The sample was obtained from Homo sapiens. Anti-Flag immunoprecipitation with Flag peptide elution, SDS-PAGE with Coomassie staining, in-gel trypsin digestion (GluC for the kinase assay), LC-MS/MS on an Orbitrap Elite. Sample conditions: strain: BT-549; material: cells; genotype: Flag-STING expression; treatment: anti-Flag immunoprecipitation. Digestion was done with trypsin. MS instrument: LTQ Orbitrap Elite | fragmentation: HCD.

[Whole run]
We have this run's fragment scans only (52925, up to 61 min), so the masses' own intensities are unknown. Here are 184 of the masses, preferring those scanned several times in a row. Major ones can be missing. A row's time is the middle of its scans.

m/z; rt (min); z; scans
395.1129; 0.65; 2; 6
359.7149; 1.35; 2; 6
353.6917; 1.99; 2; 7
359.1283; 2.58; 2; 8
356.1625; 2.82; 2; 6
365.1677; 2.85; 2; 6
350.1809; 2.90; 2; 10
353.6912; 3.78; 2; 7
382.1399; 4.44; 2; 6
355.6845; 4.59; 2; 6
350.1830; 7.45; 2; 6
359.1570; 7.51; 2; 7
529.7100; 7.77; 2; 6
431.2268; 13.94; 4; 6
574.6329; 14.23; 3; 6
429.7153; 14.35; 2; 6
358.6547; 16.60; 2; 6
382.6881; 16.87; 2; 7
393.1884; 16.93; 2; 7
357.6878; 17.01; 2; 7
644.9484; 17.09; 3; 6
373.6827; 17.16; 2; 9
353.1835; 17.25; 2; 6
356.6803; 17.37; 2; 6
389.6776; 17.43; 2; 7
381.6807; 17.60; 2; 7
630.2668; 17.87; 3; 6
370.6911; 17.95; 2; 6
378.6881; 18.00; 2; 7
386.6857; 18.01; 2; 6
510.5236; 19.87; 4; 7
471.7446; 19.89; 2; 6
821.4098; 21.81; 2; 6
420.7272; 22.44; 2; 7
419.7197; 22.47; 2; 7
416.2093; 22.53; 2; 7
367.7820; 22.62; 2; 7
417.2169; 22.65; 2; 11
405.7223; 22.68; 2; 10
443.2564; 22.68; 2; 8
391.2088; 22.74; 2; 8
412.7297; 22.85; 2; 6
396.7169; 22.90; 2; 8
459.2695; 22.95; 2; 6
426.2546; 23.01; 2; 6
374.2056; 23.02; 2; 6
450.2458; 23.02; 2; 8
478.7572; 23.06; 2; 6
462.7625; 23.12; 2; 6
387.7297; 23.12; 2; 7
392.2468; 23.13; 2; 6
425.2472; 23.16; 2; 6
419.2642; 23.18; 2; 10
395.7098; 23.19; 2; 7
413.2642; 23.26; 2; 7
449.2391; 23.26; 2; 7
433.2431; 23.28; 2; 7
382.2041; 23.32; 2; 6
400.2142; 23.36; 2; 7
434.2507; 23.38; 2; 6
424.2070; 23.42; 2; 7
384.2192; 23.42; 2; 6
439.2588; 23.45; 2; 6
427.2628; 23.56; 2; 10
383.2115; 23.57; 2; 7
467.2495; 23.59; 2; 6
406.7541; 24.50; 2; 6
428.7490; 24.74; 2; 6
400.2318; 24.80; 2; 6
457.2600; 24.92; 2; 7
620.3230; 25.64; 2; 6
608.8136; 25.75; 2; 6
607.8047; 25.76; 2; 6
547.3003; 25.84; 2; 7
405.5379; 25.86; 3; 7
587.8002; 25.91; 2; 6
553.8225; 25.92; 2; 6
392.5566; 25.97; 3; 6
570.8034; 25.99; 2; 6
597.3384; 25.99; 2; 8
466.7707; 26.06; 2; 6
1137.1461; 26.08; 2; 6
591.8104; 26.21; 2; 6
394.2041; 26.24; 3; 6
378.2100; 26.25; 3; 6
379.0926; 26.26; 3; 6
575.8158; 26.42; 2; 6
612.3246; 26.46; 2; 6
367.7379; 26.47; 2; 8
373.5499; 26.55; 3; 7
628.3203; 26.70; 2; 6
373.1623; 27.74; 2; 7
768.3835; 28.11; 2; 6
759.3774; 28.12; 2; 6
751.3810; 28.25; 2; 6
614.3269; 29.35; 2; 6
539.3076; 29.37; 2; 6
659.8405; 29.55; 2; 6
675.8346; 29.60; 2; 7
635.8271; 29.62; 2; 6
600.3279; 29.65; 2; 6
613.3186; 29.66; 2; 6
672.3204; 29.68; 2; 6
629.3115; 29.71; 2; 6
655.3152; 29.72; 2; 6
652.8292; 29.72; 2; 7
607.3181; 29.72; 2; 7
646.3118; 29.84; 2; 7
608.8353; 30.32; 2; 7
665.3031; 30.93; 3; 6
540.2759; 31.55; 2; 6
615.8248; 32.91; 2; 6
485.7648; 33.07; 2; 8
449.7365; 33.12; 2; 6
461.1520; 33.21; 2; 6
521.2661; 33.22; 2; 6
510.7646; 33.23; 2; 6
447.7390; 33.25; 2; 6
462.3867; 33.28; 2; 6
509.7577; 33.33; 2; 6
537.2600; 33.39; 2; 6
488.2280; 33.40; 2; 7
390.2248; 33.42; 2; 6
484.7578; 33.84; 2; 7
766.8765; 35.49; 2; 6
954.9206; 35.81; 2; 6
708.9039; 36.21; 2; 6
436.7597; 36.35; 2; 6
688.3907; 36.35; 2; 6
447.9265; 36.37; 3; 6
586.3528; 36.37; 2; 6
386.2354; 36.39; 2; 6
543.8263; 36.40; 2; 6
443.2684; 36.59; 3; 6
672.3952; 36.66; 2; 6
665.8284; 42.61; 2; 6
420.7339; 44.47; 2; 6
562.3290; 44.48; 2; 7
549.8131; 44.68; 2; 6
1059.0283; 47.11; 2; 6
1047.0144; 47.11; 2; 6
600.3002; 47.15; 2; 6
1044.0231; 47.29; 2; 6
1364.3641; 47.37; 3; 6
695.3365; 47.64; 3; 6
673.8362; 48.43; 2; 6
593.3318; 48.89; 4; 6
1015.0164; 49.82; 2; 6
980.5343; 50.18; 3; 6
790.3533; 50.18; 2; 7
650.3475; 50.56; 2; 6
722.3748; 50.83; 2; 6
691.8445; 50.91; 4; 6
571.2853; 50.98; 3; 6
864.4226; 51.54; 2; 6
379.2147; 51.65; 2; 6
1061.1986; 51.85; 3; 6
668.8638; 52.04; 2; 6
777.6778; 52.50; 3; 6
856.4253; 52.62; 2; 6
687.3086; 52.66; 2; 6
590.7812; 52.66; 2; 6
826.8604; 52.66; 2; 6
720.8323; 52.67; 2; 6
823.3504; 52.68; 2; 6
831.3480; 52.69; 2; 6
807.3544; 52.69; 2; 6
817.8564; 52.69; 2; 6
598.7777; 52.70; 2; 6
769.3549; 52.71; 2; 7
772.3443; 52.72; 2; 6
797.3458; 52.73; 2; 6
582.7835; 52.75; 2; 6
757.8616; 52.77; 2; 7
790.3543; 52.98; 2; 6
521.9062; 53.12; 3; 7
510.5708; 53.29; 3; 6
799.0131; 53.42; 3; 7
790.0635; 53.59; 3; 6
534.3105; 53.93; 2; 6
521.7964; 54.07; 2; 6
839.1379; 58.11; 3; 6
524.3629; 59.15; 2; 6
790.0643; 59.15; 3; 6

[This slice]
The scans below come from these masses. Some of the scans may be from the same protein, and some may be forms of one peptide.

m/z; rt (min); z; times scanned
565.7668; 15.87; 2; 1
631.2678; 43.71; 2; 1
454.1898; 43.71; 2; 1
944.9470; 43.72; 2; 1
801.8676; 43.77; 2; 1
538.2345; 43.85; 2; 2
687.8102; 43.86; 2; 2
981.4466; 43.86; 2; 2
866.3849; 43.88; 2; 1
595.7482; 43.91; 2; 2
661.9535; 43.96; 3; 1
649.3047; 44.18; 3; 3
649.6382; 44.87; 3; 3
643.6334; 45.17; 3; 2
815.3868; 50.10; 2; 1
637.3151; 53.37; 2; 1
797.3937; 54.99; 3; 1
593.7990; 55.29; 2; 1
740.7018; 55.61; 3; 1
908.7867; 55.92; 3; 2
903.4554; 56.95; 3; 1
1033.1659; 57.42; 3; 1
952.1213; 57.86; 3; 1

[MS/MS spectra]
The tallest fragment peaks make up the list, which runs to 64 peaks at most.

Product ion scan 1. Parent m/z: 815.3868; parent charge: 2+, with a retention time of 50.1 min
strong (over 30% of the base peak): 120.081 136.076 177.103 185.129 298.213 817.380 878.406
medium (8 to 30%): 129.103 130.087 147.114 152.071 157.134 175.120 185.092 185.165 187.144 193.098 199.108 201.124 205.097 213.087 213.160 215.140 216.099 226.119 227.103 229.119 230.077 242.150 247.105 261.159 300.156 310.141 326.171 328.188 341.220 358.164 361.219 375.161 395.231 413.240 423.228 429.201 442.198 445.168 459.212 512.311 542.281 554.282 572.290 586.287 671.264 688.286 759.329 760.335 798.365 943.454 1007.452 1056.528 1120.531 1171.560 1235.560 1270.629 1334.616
What each peak is:
247.105 y_2
375.161 y_3
688.286 y_6
759.329 y_7
1171.560 y_11
215.140 b_2
459.212 b_4
572.290 b_5
230.077 y_2-NH3
445.168 y_4-NH3
671.264 y_6-NH3
326.171 b_3-H2O
554.282 b_5-H2O
187.144 a_2
Leading candidate: TLEDILADAPESQNN - 99%
Protein: Stimulator of interferon genes protein (STING1, Q86WV6)

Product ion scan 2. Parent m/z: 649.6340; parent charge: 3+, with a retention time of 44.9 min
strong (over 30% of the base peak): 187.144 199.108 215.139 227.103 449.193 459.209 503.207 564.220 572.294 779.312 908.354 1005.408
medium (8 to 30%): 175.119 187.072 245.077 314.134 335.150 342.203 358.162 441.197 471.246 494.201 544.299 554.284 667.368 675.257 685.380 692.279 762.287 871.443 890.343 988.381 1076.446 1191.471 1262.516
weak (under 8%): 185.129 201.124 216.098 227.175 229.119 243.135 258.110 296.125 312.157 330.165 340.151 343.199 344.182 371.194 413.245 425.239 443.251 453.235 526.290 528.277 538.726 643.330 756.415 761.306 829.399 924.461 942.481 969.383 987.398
Relative to scan 1, this peptide measures about 317.12 Da heavier. Recurring here: that scan's b_2, b_4 and b_5. Shifted by that mass: that scan's y_2 to 564.220 (y_4 here), y_3 to 692.279 (y_5 here), y_6 to 1005.408 (y_8 here), y_7 to 1076.446 (y_9 here).
What each peak is:
175.119 y_1
335.150 y_2
449.193 y_3
564.220 y_4
692.279 y_5
779.312 y_6
908.354 y_7
1005.408 y_8
503.207 y_8(2+)
1076.446 y_9
538.726 y_9(2+)
1191.471 y_10
1262.516 y_11
215.139 b_2
344.182 b_3
459.209 b_4
572.294 b_5
685.380 b_6
756.415 b_7
871.443 b_8
942.481 b_9
675.257 y_5-NH3
761.306 y_6-H2O
762.287 y_6-NH3
890.343 y_7-H2O
987.398 y_8-H2O
988.381 y_8-NH3
494.201 y_8-H2O(2+)
441.197 b_4-H2O
554.284 b_5-H2O
667.368 b_6-H2O
924.461 b_9-H2O
187.144 a_2
544.299 a_5
185.129 internal-LA
187.072 internal-AD
199.108 internal-PE-CO
201.124 internal-DI-CO
216.098 internal-SQ
227.103 internal-PE
227.175 internal-IL
229.119 internal-DI
243.135 internal-LE
245.077 internal-ED
258.110 internal-ADA
296.125 internal-PES-H2O
314.134 internal-PES
340.151 internal-LED-H2O
342.203 internal-DIL
358.162 internal-LED
371.194 internal-LADA
471.246 internal-LEDI
Leading candidate: TLEDILADAPESQN(+0.98)NC(+57.02)R - 95%
Protein: Stimulator of interferon genes protein (STING1, Q86WV6)

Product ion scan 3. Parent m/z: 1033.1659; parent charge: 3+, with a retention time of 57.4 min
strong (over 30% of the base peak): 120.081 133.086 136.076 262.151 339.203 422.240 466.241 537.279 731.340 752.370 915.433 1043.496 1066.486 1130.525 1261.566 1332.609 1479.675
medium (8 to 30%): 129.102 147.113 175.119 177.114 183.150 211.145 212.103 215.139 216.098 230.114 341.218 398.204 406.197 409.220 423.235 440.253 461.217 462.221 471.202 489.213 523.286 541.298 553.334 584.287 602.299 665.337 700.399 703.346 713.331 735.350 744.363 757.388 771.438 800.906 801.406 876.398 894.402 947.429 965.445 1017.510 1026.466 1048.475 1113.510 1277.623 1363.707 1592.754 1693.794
What each peak is:
175.119 y_1
262.151 y_2
409.220 y_3
466.241 y_4
537.279 y_5
665.337 y_6
752.370 y_7
915.433 y_8
1043.496 y_9
1130.525 y_10
1261.566 y_11
1332.609 y_12
1479.675 y_13
1592.754 y_14
1693.794 y_15
230.114 b_3
489.213 b_5
602.299 b_6
731.340 b_7
894.402 b_8
965.445 b_9
1066.486 b_10
1026.466 y_9-NH3
212.103 b_3-H2O
471.202 b_5-H2O
584.287 b_6-H2O
713.331 b_7-H2O
876.398 b_8-H2O
947.429 b_9-H2O
1048.475 b_10-H2O
461.217 a_5
703.346 a_7
183.150 internal-PL-CO
211.145 internal-PL
215.139 internal-TL
216.098 internal-SQ
339.203 internal-PLQ
406.197 internal-LEY
440.253 internal-TPLQ
553.334 internal-PLQTL
700.399 internal-PLQTLF
120.081 immonium F
136.076 immonium Y
Leading candidate: AGTC(+57.02)VLEYATPLQTLFAMSQYSQAGFSR - 99%
Protein: Stimulator of interferon genes protein (STING1, Q86WV6)

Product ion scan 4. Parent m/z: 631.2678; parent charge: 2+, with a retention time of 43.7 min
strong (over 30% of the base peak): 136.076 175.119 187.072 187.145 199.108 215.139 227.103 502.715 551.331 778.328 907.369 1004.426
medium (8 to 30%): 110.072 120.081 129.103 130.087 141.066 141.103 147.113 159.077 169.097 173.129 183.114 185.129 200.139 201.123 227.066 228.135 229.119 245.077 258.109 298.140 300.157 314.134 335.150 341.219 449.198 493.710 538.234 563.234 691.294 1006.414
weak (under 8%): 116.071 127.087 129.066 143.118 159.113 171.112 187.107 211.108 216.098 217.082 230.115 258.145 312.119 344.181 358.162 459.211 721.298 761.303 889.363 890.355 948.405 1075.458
Relative to scan 2, the neutral mass is about 685.36 Da lighter. Shared peaks include that scan's y_1, y_2 and y_3.
What each peak is:
175.119 y_1
335.150 y_2
449.198 y_3
563.234 y_4
691.294 y_5
778.328 y_6
907.369 y_7
1004.426 y_8
502.715 y_8(2+)
1075.458 y_9
538.234 y_9(2+)
187.072 b_2
258.109 b_3
761.303 y_6-NH3
889.363 y_7-H2O
493.710 y_8-H2O(2+)
159.077 a_2
230.115 a_3
141.103 internal-AP-CO
169.097 internal-AP
199.108 internal-PE-CO
216.098 internal-SQ
217.082 internal-ES
227.103 internal-PE
298.140 internal-APE
314.134 internal-PES
Leading candidate: ADAPESQNNC(+57.02)R - 99%
Protein: Stimulator of interferon genes protein (STING1, Q86WV6)

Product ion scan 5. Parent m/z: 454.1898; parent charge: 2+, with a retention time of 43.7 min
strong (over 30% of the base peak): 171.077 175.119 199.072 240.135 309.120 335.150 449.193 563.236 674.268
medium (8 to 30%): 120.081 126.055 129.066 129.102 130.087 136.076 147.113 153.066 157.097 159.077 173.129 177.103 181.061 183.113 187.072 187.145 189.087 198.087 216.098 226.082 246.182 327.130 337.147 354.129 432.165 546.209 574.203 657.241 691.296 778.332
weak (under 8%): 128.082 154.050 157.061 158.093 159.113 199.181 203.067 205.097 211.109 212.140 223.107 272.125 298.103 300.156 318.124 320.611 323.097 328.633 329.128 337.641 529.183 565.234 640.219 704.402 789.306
Against scan 4, the neutral mass is about 354.16 Da lighter. Recurring here: scan 4's y_1, y_2, y_3, y_4, y_5 and y_6.
What each peak is:
175.119 y_1
335.150 y_2
449.193 y_3
563.236 y_4
691.296 y_5
778.332 y_6
158.093 y_1-NH3
318.124 y_2-NH3
432.165 y_3-NH3
546.209 y_4-NH3
674.268 y_5-NH3
337.641 y_5-NH3(2+)
199.072 b_2-H2O
327.130 b_3-H2O
189.087 a_2
198.087 internal-SQ-H2O
216.098 internal-SQ
Leading candidate: ESQNNC(+57.02)R - 99%
Protein: Stimulator of interferon genes protein (STING1, Q86WV6)

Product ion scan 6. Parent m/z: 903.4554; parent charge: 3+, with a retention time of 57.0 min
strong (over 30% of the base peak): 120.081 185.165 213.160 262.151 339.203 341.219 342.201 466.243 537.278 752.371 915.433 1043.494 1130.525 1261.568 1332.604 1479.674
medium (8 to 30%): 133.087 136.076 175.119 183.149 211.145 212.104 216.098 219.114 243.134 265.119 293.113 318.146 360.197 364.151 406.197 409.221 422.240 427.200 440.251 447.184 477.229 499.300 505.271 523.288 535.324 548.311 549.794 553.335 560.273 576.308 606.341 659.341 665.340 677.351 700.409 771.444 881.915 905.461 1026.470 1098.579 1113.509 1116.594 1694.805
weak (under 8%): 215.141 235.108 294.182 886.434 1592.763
Against scan 3, this peptide measures about 389.13 Da lighter. Recurring here: scan 3's y_7, y_8, y_9, y_10, y_11, y_12, y_13 and y_14. Moved by the same mass: that scan's b_6 to 213.160 (b_2 here), b_7 to 342.201 (b_3 here), b_8 to 505.271 (b_4 here), b_9 to 576.308 (b_5 here), b_10 to 677.351 (b_6 here).
What each peak is:
175.119 y_1
262.151 y_2
409.221 y_3
466.243 y_4
537.278 y_5
665.340 y_6
752.371 y_7
915.433 y_8
1043.494 y_9
1130.525 y_10
1261.568 y_11
1332.604 y_12
1479.674 y_13
1592.763 y_14
213.160 b_2
342.201 b_3
505.271 b_4
576.308 b_5
677.351 b_6
1116.594 b_10
1026.470 y_9-NH3
1113.509 y_10-NH3
659.341 b_6-H2O
1098.579 b_10-H2O
185.165 a_2
548.311 a_5
183.149 internal-PL-CO
211.145 internal-PL
215.141 internal-TL
216.098 internal-SQ
219.114 internal-FA
235.108 internal-YA
243.134 internal-LE
265.119 internal-EY-CO
293.113 internal-EY
339.203 internal-PLQ
364.151 internal-EYA
406.197 internal-LEY
440.251 internal-TPLQ
553.335 internal-PLQTL
700.409 internal-PLQTLF
120.081 immonium F
136.076 immonium Y
Leading candidate: VLEYATPLQTLFAMSQYSQAGFSR - 99%
Protein: Stimulator of interferon genes protein (STING1, Q86WV6)

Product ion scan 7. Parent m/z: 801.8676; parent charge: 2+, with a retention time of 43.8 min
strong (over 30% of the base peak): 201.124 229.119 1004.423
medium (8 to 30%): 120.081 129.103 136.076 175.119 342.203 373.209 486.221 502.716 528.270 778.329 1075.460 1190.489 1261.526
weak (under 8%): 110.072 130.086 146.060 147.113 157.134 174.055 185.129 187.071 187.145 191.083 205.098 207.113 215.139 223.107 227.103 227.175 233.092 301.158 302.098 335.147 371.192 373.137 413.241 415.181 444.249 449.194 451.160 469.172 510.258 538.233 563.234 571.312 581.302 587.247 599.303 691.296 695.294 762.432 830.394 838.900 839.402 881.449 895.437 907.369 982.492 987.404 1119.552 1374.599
Relative to scan 4, this peptide measures about 341.20 Da heavier. Shared peaks include scan 4's y_4, y_5, y_6, y_7, y_8, y_8(2+), y_9 and y_9(2+). Shifted by that mass: that scan's b_2 to 528.270 (b_5 here), b_3 to 599.303 (b_6 here).
What each peak is:
175.119 y_1
335.147 y_2
449.194 y_3
563.234 y_4
691.296 y_5
778.329 y_6
907.369 y_7
1004.423 y_8
502.716 y_8(2+)
1075.460 y_9
538.233 y_9(2+)
1190.489 y_10
1261.526 y_11
1374.599 y_12
229.119 b_2
342.203 b_3
413.241 b_4
528.270 b_5
599.303 b_6
987.404 y_8-NH3
510.258 b_5-H2O
201.124 a_2
571.312 a_6
157.134 internal-LA-CO
185.129 internal-LA
187.071 internal-AD
227.103 internal-PE
227.175 internal-IL
371.192 internal-LADA
Leading candidate: DILADAPESQNNC(+57.02)R - 99%
Protein: Stimulator of interferon genes protein (STING1, Q86WV6)

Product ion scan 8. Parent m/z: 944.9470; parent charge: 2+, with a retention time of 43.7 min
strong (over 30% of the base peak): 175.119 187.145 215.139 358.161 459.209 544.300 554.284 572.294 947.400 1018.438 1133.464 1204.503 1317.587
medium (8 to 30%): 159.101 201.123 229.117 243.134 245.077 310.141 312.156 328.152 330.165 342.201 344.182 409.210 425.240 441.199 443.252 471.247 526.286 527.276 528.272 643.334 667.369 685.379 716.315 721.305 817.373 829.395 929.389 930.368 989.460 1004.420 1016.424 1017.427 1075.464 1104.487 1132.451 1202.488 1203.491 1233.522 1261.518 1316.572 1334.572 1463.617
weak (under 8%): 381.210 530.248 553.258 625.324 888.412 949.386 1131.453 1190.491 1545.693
Against scan 2, the neutral mass is about 58.00 Da lighter. The peaks in common include scan 2's b_2, b_3, b_4, b_5, b_6 and y_1. Moved by the same mass: scan 2's y_6 to 721.305, y_8 to 947.400, y_9 to 1018.438, y_10 to 1133.464, y_11 to 1204.503.
What each peak is:
175.119 y_1
721.305 y_6
947.400 y_8
1018.438 y_9
1133.464 y_10
1204.503 y_11
1317.587 y_12
1545.693 y_14
215.139 b_2
344.182 b_3
459.209 b_4
572.294 b_5
685.379 b_6
929.389 y_8-H2O
930.368 y_8-NH3
441.199 b_4-H2O
554.284 b_5-H2O
667.369 b_6-H2O
187.145 a_2
544.300 a_5
201.123 internal-DI-CO
229.117 internal-DI
243.134 internal-LE
245.077 internal-ED
342.201 internal-DIL
358.161 internal-LED
471.247 internal-LEDI
Leading candidate: TLEDILADAPESQNNCR - 99%
Protein: Stimulator of interferon genes protein (STING1, Q86WV6)

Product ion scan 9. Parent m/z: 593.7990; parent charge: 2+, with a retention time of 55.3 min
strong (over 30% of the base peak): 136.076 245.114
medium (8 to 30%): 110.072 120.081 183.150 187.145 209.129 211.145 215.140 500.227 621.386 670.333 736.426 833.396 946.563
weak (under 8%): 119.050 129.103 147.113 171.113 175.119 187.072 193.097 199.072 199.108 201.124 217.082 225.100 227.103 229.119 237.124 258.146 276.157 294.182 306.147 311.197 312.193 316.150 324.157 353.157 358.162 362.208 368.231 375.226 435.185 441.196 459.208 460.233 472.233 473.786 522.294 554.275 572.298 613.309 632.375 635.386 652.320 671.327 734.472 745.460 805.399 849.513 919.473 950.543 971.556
Relative to scan 1, the neutral mass is about 443.18 Da lighter. Recurring here: scan 1's b_2, b_4 and b_5. Moved by the same mass: that scan's y_6 to 245.114 (y_2 here), y_7 to 316.150 (y_3 here).
What each peak is:
245.114 y_2
316.150 y_3
215.140 b_2
459.208 b_4
572.298 b_5
227.103 y_2-H2O
441.196 b_4-H2O
554.275 b_5-H2O
187.145 a_2
358.162 internal-LED
Leading candidate: TLEDILADAPE - 99%
Protein: Stimulator of interferon genes protein (STING1, Q86WV6)

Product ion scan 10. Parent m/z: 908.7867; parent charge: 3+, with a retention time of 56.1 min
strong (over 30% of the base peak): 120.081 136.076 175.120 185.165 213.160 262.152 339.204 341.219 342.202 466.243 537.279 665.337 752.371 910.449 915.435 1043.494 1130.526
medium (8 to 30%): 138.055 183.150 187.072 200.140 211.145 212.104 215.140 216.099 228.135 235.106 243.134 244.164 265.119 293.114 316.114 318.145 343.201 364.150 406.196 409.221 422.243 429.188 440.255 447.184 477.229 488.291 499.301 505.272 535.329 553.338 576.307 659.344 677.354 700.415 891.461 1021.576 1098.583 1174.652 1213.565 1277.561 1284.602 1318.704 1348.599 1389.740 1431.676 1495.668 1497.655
Against scan 6, the neutral mass is about 15.99 Da heavier. Recurring here: scan 6's y_3, y_4, y_5, y_6, y_7, y_8, y_9 and y_10. Shifted by that mass: scan 6's y_11 to 1277.561, y_12 to 1348.599, y_13 to 1495.668.
What each peak is:
175.120 y_1
262.152 y_2
409.221 y_3
466.243 y_4
537.279 y_5
665.337 y_6
752.371 y_7
915.435 y_8
1043.494 y_9
1130.526 y_10
1277.561 y_11
1348.599 y_12
1495.668 y_13
213.160 b_2
342.202 b_3
505.272 b_4
576.307 b_5
677.354 b_6
1213.565 y_11-CH4SO
1284.602 y_12-CH4SO
1431.676 y_13-CH4SO
659.344 b_6-H2O
1098.583 b_10-H2O
185.165 a_2
183.150 internal-PL-CO
211.145 internal-PL
215.140 internal-TL
216.099 internal-SQ
235.106 internal-YA
243.134 internal-LE
265.119 internal-EY-CO
293.114 internal-EY
339.204 internal-PLQ
343.201 internal-LQT
364.150 internal-EYA
406.196 internal-LEY
440.255 internal-TPLQ
553.338 internal-PLQTL
120.081 immonium F
136.076 immonium Y
Leading candidate: VLEYATPLQTLFAM(+15.99)SQYSQAGFSR - 99%
Protein: Stimulator of interferon genes protein (STING1, Q86WV6)

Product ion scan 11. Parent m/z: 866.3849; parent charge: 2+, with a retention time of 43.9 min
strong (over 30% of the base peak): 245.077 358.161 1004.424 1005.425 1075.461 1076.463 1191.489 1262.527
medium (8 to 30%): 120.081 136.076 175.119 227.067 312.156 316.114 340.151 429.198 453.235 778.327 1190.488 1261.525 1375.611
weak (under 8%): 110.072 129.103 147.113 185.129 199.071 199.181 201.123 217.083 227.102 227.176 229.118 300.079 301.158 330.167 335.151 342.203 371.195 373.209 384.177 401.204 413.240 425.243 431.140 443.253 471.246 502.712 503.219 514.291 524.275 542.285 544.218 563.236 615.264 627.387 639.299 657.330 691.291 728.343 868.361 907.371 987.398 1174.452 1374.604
Against scan 7, this peptide measures about 129.03 Da heavier. Shared peaks include scan 7's y_6, y_7, y_8, y_8(2+), y_9, y_10, y_11 and y_12. Moved by the same mass: scan 7's b_2 to 358.161 (b_3 here), b_3 to 471.246 (b_4 here), b_4 to 542.285 (b_5 here), b_6 to 728.343 (b_7 here).
What each peak is:
175.119 y_1
335.151 y_2
563.236 y_4
691.291 y_5
778.327 y_6
907.371 y_7
1004.424 y_8
502.712 y_8(2+)
1075.461 y_9
1190.488 y_10
1261.525 y_11
1374.604 y_12
245.077 b_2
358.161 b_3
471.246 b_4
542.285 b_5
728.343 b_7
987.398 y_8-NH3
227.067 b_2-H2O
340.151 b_3-H2O
453.235 b_4-H2O
524.275 b_5-H2O
639.299 b_6-H2O
217.083 a_2
330.167 a_3
443.253 a_4
514.291 a_5
185.129 internal-LA
199.181 internal-IL-CO
201.123 internal-DI-CO
227.102 internal-PE
227.176 internal-IL
229.118 internal-DI
342.203 internal-DIL
371.195 internal-LADA
413.240 internal-DILA
1005.425 y_8 M+1
1076.463 y_9 M+1
Leading candidate: EDILADAPESQNNC(+57.02)R - 99%
Protein: Stimulator of interferon genes protein (STING1, Q86WV6)

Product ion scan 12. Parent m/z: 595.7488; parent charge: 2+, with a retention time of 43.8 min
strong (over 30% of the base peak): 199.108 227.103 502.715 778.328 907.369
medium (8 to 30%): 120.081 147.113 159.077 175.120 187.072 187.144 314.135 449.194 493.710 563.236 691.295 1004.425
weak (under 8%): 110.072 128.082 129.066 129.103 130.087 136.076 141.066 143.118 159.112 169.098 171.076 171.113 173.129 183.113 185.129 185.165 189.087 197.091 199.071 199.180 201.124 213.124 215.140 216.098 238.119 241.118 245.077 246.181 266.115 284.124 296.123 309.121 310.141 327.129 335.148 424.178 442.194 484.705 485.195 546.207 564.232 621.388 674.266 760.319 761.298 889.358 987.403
Against scan 4, the neutral mass is about 71.04 Da lighter. Shared peaks include scan 4's y_2, y_3, y_4, y_5, y_6, y_7, y_8 and y_8(2+). Moved by the same mass: that scan's b_3 to 187.072 (b_2 here).
What each peak is:
175.120 y_1
335.148 y_2
449.194 y_3
563.236 y_4
691.295 y_5
778.328 y_6
907.369 y_7
1004.425 y_8
502.715 y_8(2+)
187.072 b_2
284.124 b_3
546.207 y_4-NH3
674.266 y_5-NH3
760.319 y_6-H2O
761.298 y_6-NH3
889.358 y_7-H2O
987.403 y_8-NH3
493.710 y_8-H2O(2+)
266.115 b_3-H2O
159.077 a_2
169.098 internal-AP
199.108 internal-PE-CO
216.098 internal-SQ
227.103 internal-PE
296.123 internal-PES-H2O
314.135 internal-PES
442.194 internal-PESQ
Leading candidate: DAPESQNNC(+57.02)R - 99%
Protein: Stimulator of interferon genes protein (STING1, Q86WV6)

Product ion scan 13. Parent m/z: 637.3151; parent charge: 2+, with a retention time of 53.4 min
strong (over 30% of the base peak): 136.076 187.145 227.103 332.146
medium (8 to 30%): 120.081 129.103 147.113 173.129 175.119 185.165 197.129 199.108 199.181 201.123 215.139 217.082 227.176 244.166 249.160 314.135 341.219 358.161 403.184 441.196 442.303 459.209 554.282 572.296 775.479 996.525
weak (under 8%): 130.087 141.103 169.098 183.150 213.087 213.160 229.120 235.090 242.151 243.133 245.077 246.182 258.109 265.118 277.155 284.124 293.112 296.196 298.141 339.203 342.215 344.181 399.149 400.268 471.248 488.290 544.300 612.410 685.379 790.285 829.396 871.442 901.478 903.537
Compared with scan 9, this peptide measures about 87.03 Da heavier. Shared peaks include that scan's b_2, b_4 and b_5. Shifted by that mass: scan 9's y_2 to 332.146 (y_3 here), y_3 to 403.184 (y_4 here).
What each peak is:
235.090 y_2
332.146 y_3
403.184 y_4
215.139 b_2
344.181 b_3
459.209 b_4
572.296 b_5
685.379 b_6
871.442 b_8
217.082 y_2-H2O
314.135 y_3-H2O
197.129 b_2-H2O
441.196 b_4-H2O
554.282 b_5-H2O
187.145 a_2
544.300 a_5
258.109 internal-ADA
284.124 internal-DAP
298.141 internal-APE
358.161 internal-LED
471.248 internal-LEDI
Leading candidate: TLEDILADAPES - 99%
Protein: Stimulator of interferon genes protein (STING1, Q86WV6)

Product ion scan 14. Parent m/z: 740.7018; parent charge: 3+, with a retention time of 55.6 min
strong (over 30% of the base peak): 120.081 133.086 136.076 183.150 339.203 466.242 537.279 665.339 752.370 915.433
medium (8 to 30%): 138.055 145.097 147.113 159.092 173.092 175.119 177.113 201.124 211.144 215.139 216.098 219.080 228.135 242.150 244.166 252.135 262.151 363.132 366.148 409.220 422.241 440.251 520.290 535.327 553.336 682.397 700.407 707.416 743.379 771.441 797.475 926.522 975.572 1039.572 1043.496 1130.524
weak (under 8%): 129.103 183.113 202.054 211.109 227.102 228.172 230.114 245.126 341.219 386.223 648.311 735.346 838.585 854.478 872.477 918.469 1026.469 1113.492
Compared with scan 10, the neutral mass is about 504.25 Da lighter. Shared peaks include that scan's y_3, y_4, y_5, y_6, y_7, y_8, y_9 and y_10.
What each peak is:
175.119 y_1
262.151 y_2
409.220 y_3
466.242 y_4
537.279 y_5
665.339 y_6
752.370 y_7
915.433 y_8
1043.496 y_9
1130.524 y_10
173.092 b_2
245.126 y_2-NH3
648.311 y_6-NH3
735.346 y_7-NH3
1026.469 y_9-NH3
1113.492 y_10-NH3
252.135 b_3-H2O
707.416 b_7-H2O
854.478 b_8-H2O
145.097 a_2
242.150 a_3
183.150 internal-PL-CO
211.144 internal-PL
215.139 internal-TL
216.098 internal-SQ
219.080 internal-AM(+15.99)
230.114 internal-QT
339.203 internal-PLQ
363.132 internal-M(+15.99)SQ
366.148 internal-FAM(+15.99)
440.251 internal-TPLQ
553.336 internal-PLQTL
700.407 internal-PLQTLF
120.081 immonium F
136.076 immonium Y
Leading candidate: ATPLQTLFAM(+15.99)SQYSQAGFSR - 99%
Protein: Stimulator of interferon genes protein (STING1, Q86WV6)

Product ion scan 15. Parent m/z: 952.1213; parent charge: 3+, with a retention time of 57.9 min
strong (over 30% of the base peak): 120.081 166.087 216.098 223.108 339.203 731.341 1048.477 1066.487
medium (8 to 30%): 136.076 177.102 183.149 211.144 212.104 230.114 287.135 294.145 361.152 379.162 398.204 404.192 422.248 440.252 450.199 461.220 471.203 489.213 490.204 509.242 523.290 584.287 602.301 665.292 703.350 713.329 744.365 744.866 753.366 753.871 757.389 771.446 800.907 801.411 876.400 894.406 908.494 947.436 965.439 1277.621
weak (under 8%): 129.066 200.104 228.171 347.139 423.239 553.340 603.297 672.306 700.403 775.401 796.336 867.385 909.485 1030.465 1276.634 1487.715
Relative to scan 3, the neutral mass is about 243.13 Da lighter. Shared peaks include that scan's b_3, b_5, b_6, b_7, b_8, b_9 and b_10. Shifted by that mass: that scan's y_3 to 166.087 (y_1 here), y_4 to 223.108 (y_2 here), y_5 to 294.145 (y_3 here), y_7 to 509.242 (y_5 here), y_8 to 672.306 (y_6 here).
What each peak is:
166.087 y_1
223.108 y_2
294.145 y_3
509.242 y_5
672.306 y_6
129.066 b_2
230.114 b_3
489.213 b_5
602.301 b_6
731.341 b_7
894.406 b_8
965.439 b_9
1066.487 b_10
1276.634 b_12
404.192 y_4-H2O
212.104 b_3-H2O
471.203 b_5-H2O
584.287 b_6-H2O
713.329 b_7-H2O
876.400 b_8-H2O
947.436 b_9-H2O
1048.477 b_10-H2O
1487.715 b_14-H2O
461.220 a_5
703.350 a_7
183.149 internal-PL-CO
200.104 internal-QA
211.144 internal-PL
216.098 internal-SQ
287.135 internal-SQA
339.203 internal-PLQ
347.139 internal-MSQ
361.152 internal-TC(+57.02)V
379.162 internal-SQY
440.252 internal-TPLQ
450.199 internal-YSQA
553.340 internal-PLQTL
700.403 internal-PLQTLF
120.081 immonium F
136.076 immonium Y
Leading candidate: AGTC(+57.02)VLEYATPLQTLFAMSQYSQAGF - 99%
Protein: Stimulator of interferon genes protein (STING1, Q86WV6)

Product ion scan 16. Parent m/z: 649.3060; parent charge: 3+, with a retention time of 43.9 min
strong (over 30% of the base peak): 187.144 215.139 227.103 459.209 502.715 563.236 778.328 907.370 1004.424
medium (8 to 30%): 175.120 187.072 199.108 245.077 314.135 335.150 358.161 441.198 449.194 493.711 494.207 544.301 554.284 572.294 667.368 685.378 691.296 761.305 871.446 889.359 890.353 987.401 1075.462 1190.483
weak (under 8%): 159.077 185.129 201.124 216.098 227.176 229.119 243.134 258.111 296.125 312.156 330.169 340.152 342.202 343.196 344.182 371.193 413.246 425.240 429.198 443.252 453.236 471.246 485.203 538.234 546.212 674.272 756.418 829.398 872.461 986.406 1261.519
Relative to scan 8, this peptide measures about 57.02 Da heavier. Recurring here: scan 8's b_2, b_3, b_4, b_5, b_6 and y_1. Shifted by that mass: scan 8's y_6 to 778.328, y_8 to 1004.424, y_9 to 1075.462, y_10 to 1190.483, y_11 to 1261.519.
What each peak is:
175.120 y_1
335.150 y_2
449.194 y_3
563.236 y_4
691.296 y_5
778.328 y_6
907.370 y_7
1004.424 y_8
502.715 y_8(2+)
1075.462 y_9
538.234 y_9(2+)
1190.483 y_10
1261.519 y_11
215.139 b_2
344.182 b_3
459.209 b_4
572.294 b_5
685.378 b_6
756.418 b_7
871.446 b_8
546.212 y_4-NH3
674.272 y_5-NH3
761.305 y_6-NH3
889.359 y_7-H2O
986.406 y_8-H2O
987.401 y_8-NH3
493.711 y_8-H2O(2+)
494.207 y_8-NH3(2+)
441.198 b_4-H2O
554.284 b_5-H2O
667.368 b_6-H2O
187.144 a_2
544.301 a_5
159.077 internal-AD-CO
185.129 internal-LA
187.072 internal-AD
199.108 internal-PE-CO
201.124 internal-DI-CO
216.098 internal-SQ
227.103 internal-PE
227.176 internal-IL
229.119 internal-DI
243.134 internal-LE
245.077 internal-ED
258.111 internal-ADA
296.125 internal-PES-H2O
314.135 internal-PES
340.152 internal-LED-H2O
342.202 internal-DIL
358.161 internal-LED
371.193 internal-LADA
471.246 internal-LEDI
Leading candidate: TLEDILADAPESQNNC(+57.02)R - 99%
Protein: Stimulator of interferon genes protein (STING1, Q86WV6)

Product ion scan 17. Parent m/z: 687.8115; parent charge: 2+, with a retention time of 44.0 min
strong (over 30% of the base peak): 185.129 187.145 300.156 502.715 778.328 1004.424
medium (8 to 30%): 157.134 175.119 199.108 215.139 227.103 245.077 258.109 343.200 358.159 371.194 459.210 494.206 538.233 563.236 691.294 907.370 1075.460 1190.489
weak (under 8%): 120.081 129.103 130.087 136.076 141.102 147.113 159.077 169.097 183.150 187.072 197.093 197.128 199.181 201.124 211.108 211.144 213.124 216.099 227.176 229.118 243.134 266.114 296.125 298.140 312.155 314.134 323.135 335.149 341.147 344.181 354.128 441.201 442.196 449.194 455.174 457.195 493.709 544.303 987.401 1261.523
Relative to scan 4, this peptide measures about 113.09 Da heavier. The peaks in common include scan 4's y_4, y_5, y_6, y_7, y_8, y_8(2+), y_9 and y_9(2+). Moved by the same mass: that scan's b_2 to 300.156 (b_3 here), b_3 to 371.194 (b_4 here).
What each peak is:
175.119 y_1
335.149 y_2
449.194 y_3
563.236 y_4
691.294 y_5
778.328 y_6
907.370 y_7
1004.424 y_8
502.715 y_8(2+)
1075.460 y_9
538.233 y_9(2+)
1190.489 y_10
1261.523 y_11
185.129 b_2
300.156 b_3
371.194 b_4
987.401 y_8-NH3
493.709 y_8-H2O(2+)
494.206 y_8-NH3(2+)
157.134 a_2
343.200 a_4
141.102 internal-AP-CO
159.077 internal-AD-CO
169.097 internal-AP
187.072 internal-AD
199.108 internal-PE-CO
216.099 internal-SQ
227.103 internal-PE
258.109 internal-ADA
296.125 internal-PES-H2O
298.140 internal-APE
314.134 internal-PES
442.196 internal-PESQ
Leading candidate: LADAPESQNNC(+57.02)R - 99%
Protein: Stimulator of interferon genes protein (STING1, Q86WV6)

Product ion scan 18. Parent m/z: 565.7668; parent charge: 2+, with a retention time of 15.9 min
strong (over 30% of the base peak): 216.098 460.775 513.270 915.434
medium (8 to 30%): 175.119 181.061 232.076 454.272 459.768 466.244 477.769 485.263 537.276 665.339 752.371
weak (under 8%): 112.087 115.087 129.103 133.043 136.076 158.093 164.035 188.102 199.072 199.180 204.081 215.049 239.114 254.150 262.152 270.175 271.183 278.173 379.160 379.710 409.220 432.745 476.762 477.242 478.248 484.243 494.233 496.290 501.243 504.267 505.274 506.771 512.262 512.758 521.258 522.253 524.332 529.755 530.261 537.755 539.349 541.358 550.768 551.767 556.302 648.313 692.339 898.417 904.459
Against scan 6, the neutral mass is about 1577.83 Da lighter. Shared peaks include that scan's y_1, y_2, y_3, y_4, y_5, y_6, y_7 and y_8.
What each peak is:
175.119 y_1
262.152 y_2
409.220 y_3
466.244 y_4
537.276 y_5
665.339 y_6
752.371 y_7
915.434 y_8
522.253 y_9(2+)
216.098 b_2
379.160 b_3
158.093 y_1-NH3
648.313 y_6-NH3
199.072 b_2-NH3
188.102 a_2
112.087 immonium R-NH3
136.076 immonium Y
Leading candidate: SQYSQAGFSR - 99%
Protein: Stimulator of interferon genes protein (STING1, Q86WV6)

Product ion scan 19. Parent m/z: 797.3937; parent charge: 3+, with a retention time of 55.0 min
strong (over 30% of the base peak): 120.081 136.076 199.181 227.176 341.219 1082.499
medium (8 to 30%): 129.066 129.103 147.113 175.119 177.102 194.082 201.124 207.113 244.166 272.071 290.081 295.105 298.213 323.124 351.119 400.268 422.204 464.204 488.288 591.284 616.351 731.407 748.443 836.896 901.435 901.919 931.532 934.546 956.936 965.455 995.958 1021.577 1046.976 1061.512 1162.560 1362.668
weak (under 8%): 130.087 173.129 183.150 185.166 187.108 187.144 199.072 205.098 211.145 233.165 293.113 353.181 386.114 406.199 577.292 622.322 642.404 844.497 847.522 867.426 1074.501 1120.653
What each peak is:
175.119 y_1
731.407 y_6
844.497 y_7
931.532 y_8
836.896 y_15(2+)
965.455 y_17(2+)
1046.976 y_18(2+)
1082.499 y_19(2+)
227.176 b_2
298.213 b_3
956.936 y_17-NH3(2+)
199.181 a_2
120.081 immonium F
136.076 immonium Y
Leading candidate: LIAYQEPADDSSFSLSQEVLR plus a sodium ion in place of a proton (+21.982 Da), site not determined - 40%; alternatively anything else - 60%
Protein: Stimulator of interferon genes protein (STING1, Q86WV6), if the peptide is right

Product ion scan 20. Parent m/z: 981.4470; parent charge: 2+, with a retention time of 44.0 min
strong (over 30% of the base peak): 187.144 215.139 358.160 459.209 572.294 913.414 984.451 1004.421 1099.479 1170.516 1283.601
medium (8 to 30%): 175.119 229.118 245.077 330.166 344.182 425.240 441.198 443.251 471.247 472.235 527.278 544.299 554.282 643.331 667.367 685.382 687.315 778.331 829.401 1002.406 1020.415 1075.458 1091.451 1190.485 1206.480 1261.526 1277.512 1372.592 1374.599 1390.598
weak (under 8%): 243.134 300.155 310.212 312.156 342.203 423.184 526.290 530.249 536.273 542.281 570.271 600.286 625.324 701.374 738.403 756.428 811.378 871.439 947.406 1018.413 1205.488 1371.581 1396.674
Relative to scan 16, this peptide measures about 15.98 Da heavier. Shared peaks include scan 16's b_3, b_4, b_5, b_6, b_7, b_8, y_1 and y_6. Moved by the same mass: that scan's y_8 to 1020.415, y_9 to 1091.451, y_10 to 1206.480, y_11 to 1277.512.
What each peak is:
175.119 y_1
778.331 y_6
1020.415 y_8
1091.451 y_9
1206.480 y_10
1277.512 y_11
1390.598 y_12
215.139 b_2
344.182 b_3
459.209 b_4
572.294 b_5
685.382 b_6
756.428 b_7
871.439 b_8
1002.406 y_8-H2O
1372.592 y_12-H2O
441.198 b_4-H2O
554.282 b_5-H2O
667.367 b_6-H2O
738.403 b_7-H2O
187.144 a_2
544.299 a_5
300.155 internal-LAD
342.203 internal-DIL
358.160 internal-LED
471.247 internal-LEDI
Leading candidate: TLEDILADAP(+15.99)ESQNNC(+57.02)R - 65%; alternatively anything else - 35%
Protein: Stimulator of interferon genes protein (STING1, Q86WV6), if the peptide is right

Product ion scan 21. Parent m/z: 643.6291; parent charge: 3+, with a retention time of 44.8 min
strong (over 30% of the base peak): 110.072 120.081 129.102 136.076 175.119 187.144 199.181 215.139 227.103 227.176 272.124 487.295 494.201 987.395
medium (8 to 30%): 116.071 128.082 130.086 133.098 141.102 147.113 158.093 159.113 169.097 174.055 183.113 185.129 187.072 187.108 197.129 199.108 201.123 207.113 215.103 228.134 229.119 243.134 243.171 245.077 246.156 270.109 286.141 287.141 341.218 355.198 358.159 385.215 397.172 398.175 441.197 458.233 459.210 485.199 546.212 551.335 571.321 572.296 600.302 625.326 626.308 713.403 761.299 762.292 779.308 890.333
What each peak is:
175.119 y_1
546.212 y_4
761.299 y_6
890.333 y_7
987.395 y_8
494.201 y_8(2+)
215.139 b_2
459.210 b_4
572.296 b_5
158.093 y_1-NH3
485.199 y_8-H2O(2+)
197.129 b_2-H2O
441.197 b_4-H2O
187.144 a_2
358.159 internal-LED
Leading candidate: TLEDILADAPESQN(-17.03)NC(+57.02)R - 35%; alternatively TLEDILADAPESQNN(-17.03)C(+57.02)R - 35%; alternatively TLEDILADAPESQ(-17.03)NNC(+57.02)R - 5%; alternatively anything else - 25%
Protein: Stimulator of interferon genes protein (STING1, Q86WV6), if the peptide is right

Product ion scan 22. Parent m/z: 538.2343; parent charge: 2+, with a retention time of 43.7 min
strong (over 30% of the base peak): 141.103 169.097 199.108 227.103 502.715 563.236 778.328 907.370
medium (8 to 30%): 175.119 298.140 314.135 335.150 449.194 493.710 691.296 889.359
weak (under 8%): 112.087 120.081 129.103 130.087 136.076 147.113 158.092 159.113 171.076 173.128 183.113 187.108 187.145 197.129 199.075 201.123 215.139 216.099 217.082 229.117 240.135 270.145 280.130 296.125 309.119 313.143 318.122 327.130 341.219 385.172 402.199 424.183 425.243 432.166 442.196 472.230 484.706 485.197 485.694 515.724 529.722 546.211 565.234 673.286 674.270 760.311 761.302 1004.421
Against scan 12, the neutral mass is about 115.03 Da lighter. Shared peaks include scan 12's y_2, y_3, y_4, y_5, y_6, y_7, y_8 and y_8(2+). Moved by the same mass: that scan's b_3 to 169.097 (b_2 here).
What each peak is:
175.119 y_1
335.150 y_2
449.194 y_3
563.236 y_4
691.296 y_5
778.328 y_6
907.370 y_7
1004.421 y_8
502.715 y_8(2+)
169.097 b_2
298.140 b_3
385.172 b_4
158.092 y_1-NH3
318.122 y_2-NH3
432.166 y_3-NH3
546.211 y_4-NH3
674.270 y_5-NH3
760.311 y_6-H2O
761.302 y_6-NH3
889.359 y_7-H2O
493.710 y_8-H2O(2+)
280.130 b_3-H2O
141.103 a_2
270.145 a_3
529.722 parent-NH3(2+)
199.108 internal-PE-CO
216.099 internal-SQ
217.082 internal-ES
227.103 internal-PE
296.125 internal-PES-H2O
314.135 internal-PES
442.196 internal-PESQ
112.087 immonium R-NH3
Leading candidate: APESQNNC(+57.02)R - 99%
Protein: Stimulator of interferon genes protein (STING1, Q86WV6)

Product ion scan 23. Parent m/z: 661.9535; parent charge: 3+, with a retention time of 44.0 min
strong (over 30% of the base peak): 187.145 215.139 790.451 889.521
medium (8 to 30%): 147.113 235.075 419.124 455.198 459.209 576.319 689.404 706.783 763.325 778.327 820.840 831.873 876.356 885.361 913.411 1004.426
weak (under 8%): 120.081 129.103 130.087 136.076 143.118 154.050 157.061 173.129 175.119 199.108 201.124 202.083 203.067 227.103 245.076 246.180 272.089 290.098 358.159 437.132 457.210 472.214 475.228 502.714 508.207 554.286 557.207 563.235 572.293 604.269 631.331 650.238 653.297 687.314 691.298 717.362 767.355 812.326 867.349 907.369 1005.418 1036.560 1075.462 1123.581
Against scan 16, the neutral mass is about 37.94 Da heavier. Shared peaks include scan 16's y_1, y_4, y_5, y_6, y_7, y_8, y_8(2+) and y_9.
What each peak is:
175.119 y_1
563.235 y_4
691.298 y_5
778.327 y_6
907.369 y_7
1004.426 y_8
502.714 y_8(2+)
1075.462 y_9
650.238 y_11(2+)
706.783 y_12(2+)
763.325 y_13(2+)
820.840 y_14(2+)
885.361 y_15(2+)
215.139 b_2
459.209 b_4
572.293 b_5
812.326 y_14-NH3(2+)
876.356 y_15-H2O(2+)
554.286 b_5-H2O
187.145 a_2
199.108 internal-PE-CO
227.103 internal-PE
245.076 internal-ED
358.159 internal-LED
Leading candidate: TLEDILADAPESQNNC(+57.02)R and a calcium ion in place of two protons (+37.947 Da), position not fixed by the fragments - 90%
Protein: Stimulator of interferon genes protein (STING1, Q86WV6)

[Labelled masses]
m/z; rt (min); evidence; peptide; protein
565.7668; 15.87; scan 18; SQYSQAGFSR; STING1
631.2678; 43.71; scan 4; ADAPESQNNC(+57.02)R; STING1
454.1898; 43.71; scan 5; ESQNNC(+57.02)R; STING1
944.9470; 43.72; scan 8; TLEDILADAPESQNNCR; STING1
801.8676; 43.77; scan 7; DILADAPESQNNC(+57.02)R; STING1
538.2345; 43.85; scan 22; APESQNNC(+57.02)R; STING1
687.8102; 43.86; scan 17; LADAPESQNNC(+57.02)R; STING1
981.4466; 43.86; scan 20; TLEDILADAP(+15.99)ESQNNC(+57.02)R (uncertain); STING1, if the peptide is right
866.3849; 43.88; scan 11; EDILADAPESQNNC(+57.02)R; STING1
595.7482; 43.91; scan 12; DAPESQNNC(+57.02)R; STING1
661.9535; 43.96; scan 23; TLEDILADAPESQNNC(+57.02)R plus a calcium ion in place of two protons (+37.947 Da), site not determined; STING1
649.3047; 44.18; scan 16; TLEDILADAPESQNNC(+57.02)R; STING1
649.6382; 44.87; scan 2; TLEDILADAPESQN(+0.98)NC(+57.02)R; STING1
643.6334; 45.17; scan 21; TLEDILADAPESQN(-17.03)NC(+57.02)R (only a guess); STING1, if the peptide is right
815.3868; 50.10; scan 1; TLEDILADAPESQNN; STING1
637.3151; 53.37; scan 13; TLEDILADAPES; STING1
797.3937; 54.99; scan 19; LIAYQEPADDSSFSLSQEVLR with a sodium ion in place of a proton (+21.982 Da) (unlocalised) (only a guess); STING1, if the peptide is right
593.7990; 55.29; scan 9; TLEDILADAPE; STING1
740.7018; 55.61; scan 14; ATPLQTLFAM(+15.99)SQYSQAGFSR; STING1
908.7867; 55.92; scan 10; VLEYATPLQTLFAM(+15.99)SQYSQAGFSR; STING1
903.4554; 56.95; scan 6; VLEYATPLQTLFAMSQYSQAGFSR; STING1
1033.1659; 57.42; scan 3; AGTC(+57.02)VLEYATPLQTLFAMSQYSQAGFSR; STING1
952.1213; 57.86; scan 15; AGTC(+57.02)VLEYATPLQTLFAMSQYSQAGF; STING1

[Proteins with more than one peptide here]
- Scans 1, 2, 3, 4, 5, 6, 7, 8, 9, 10, 11, 12, 13, 14, 15, 16, 17, 18, 22 and 23: 16 peptides of Stimulator of interferon genes protein (STING1, Q86WV6). These scans cover residues 254-281 and 294-310 of its 379 residues. Scans 19, 20 and 21 may belong here too.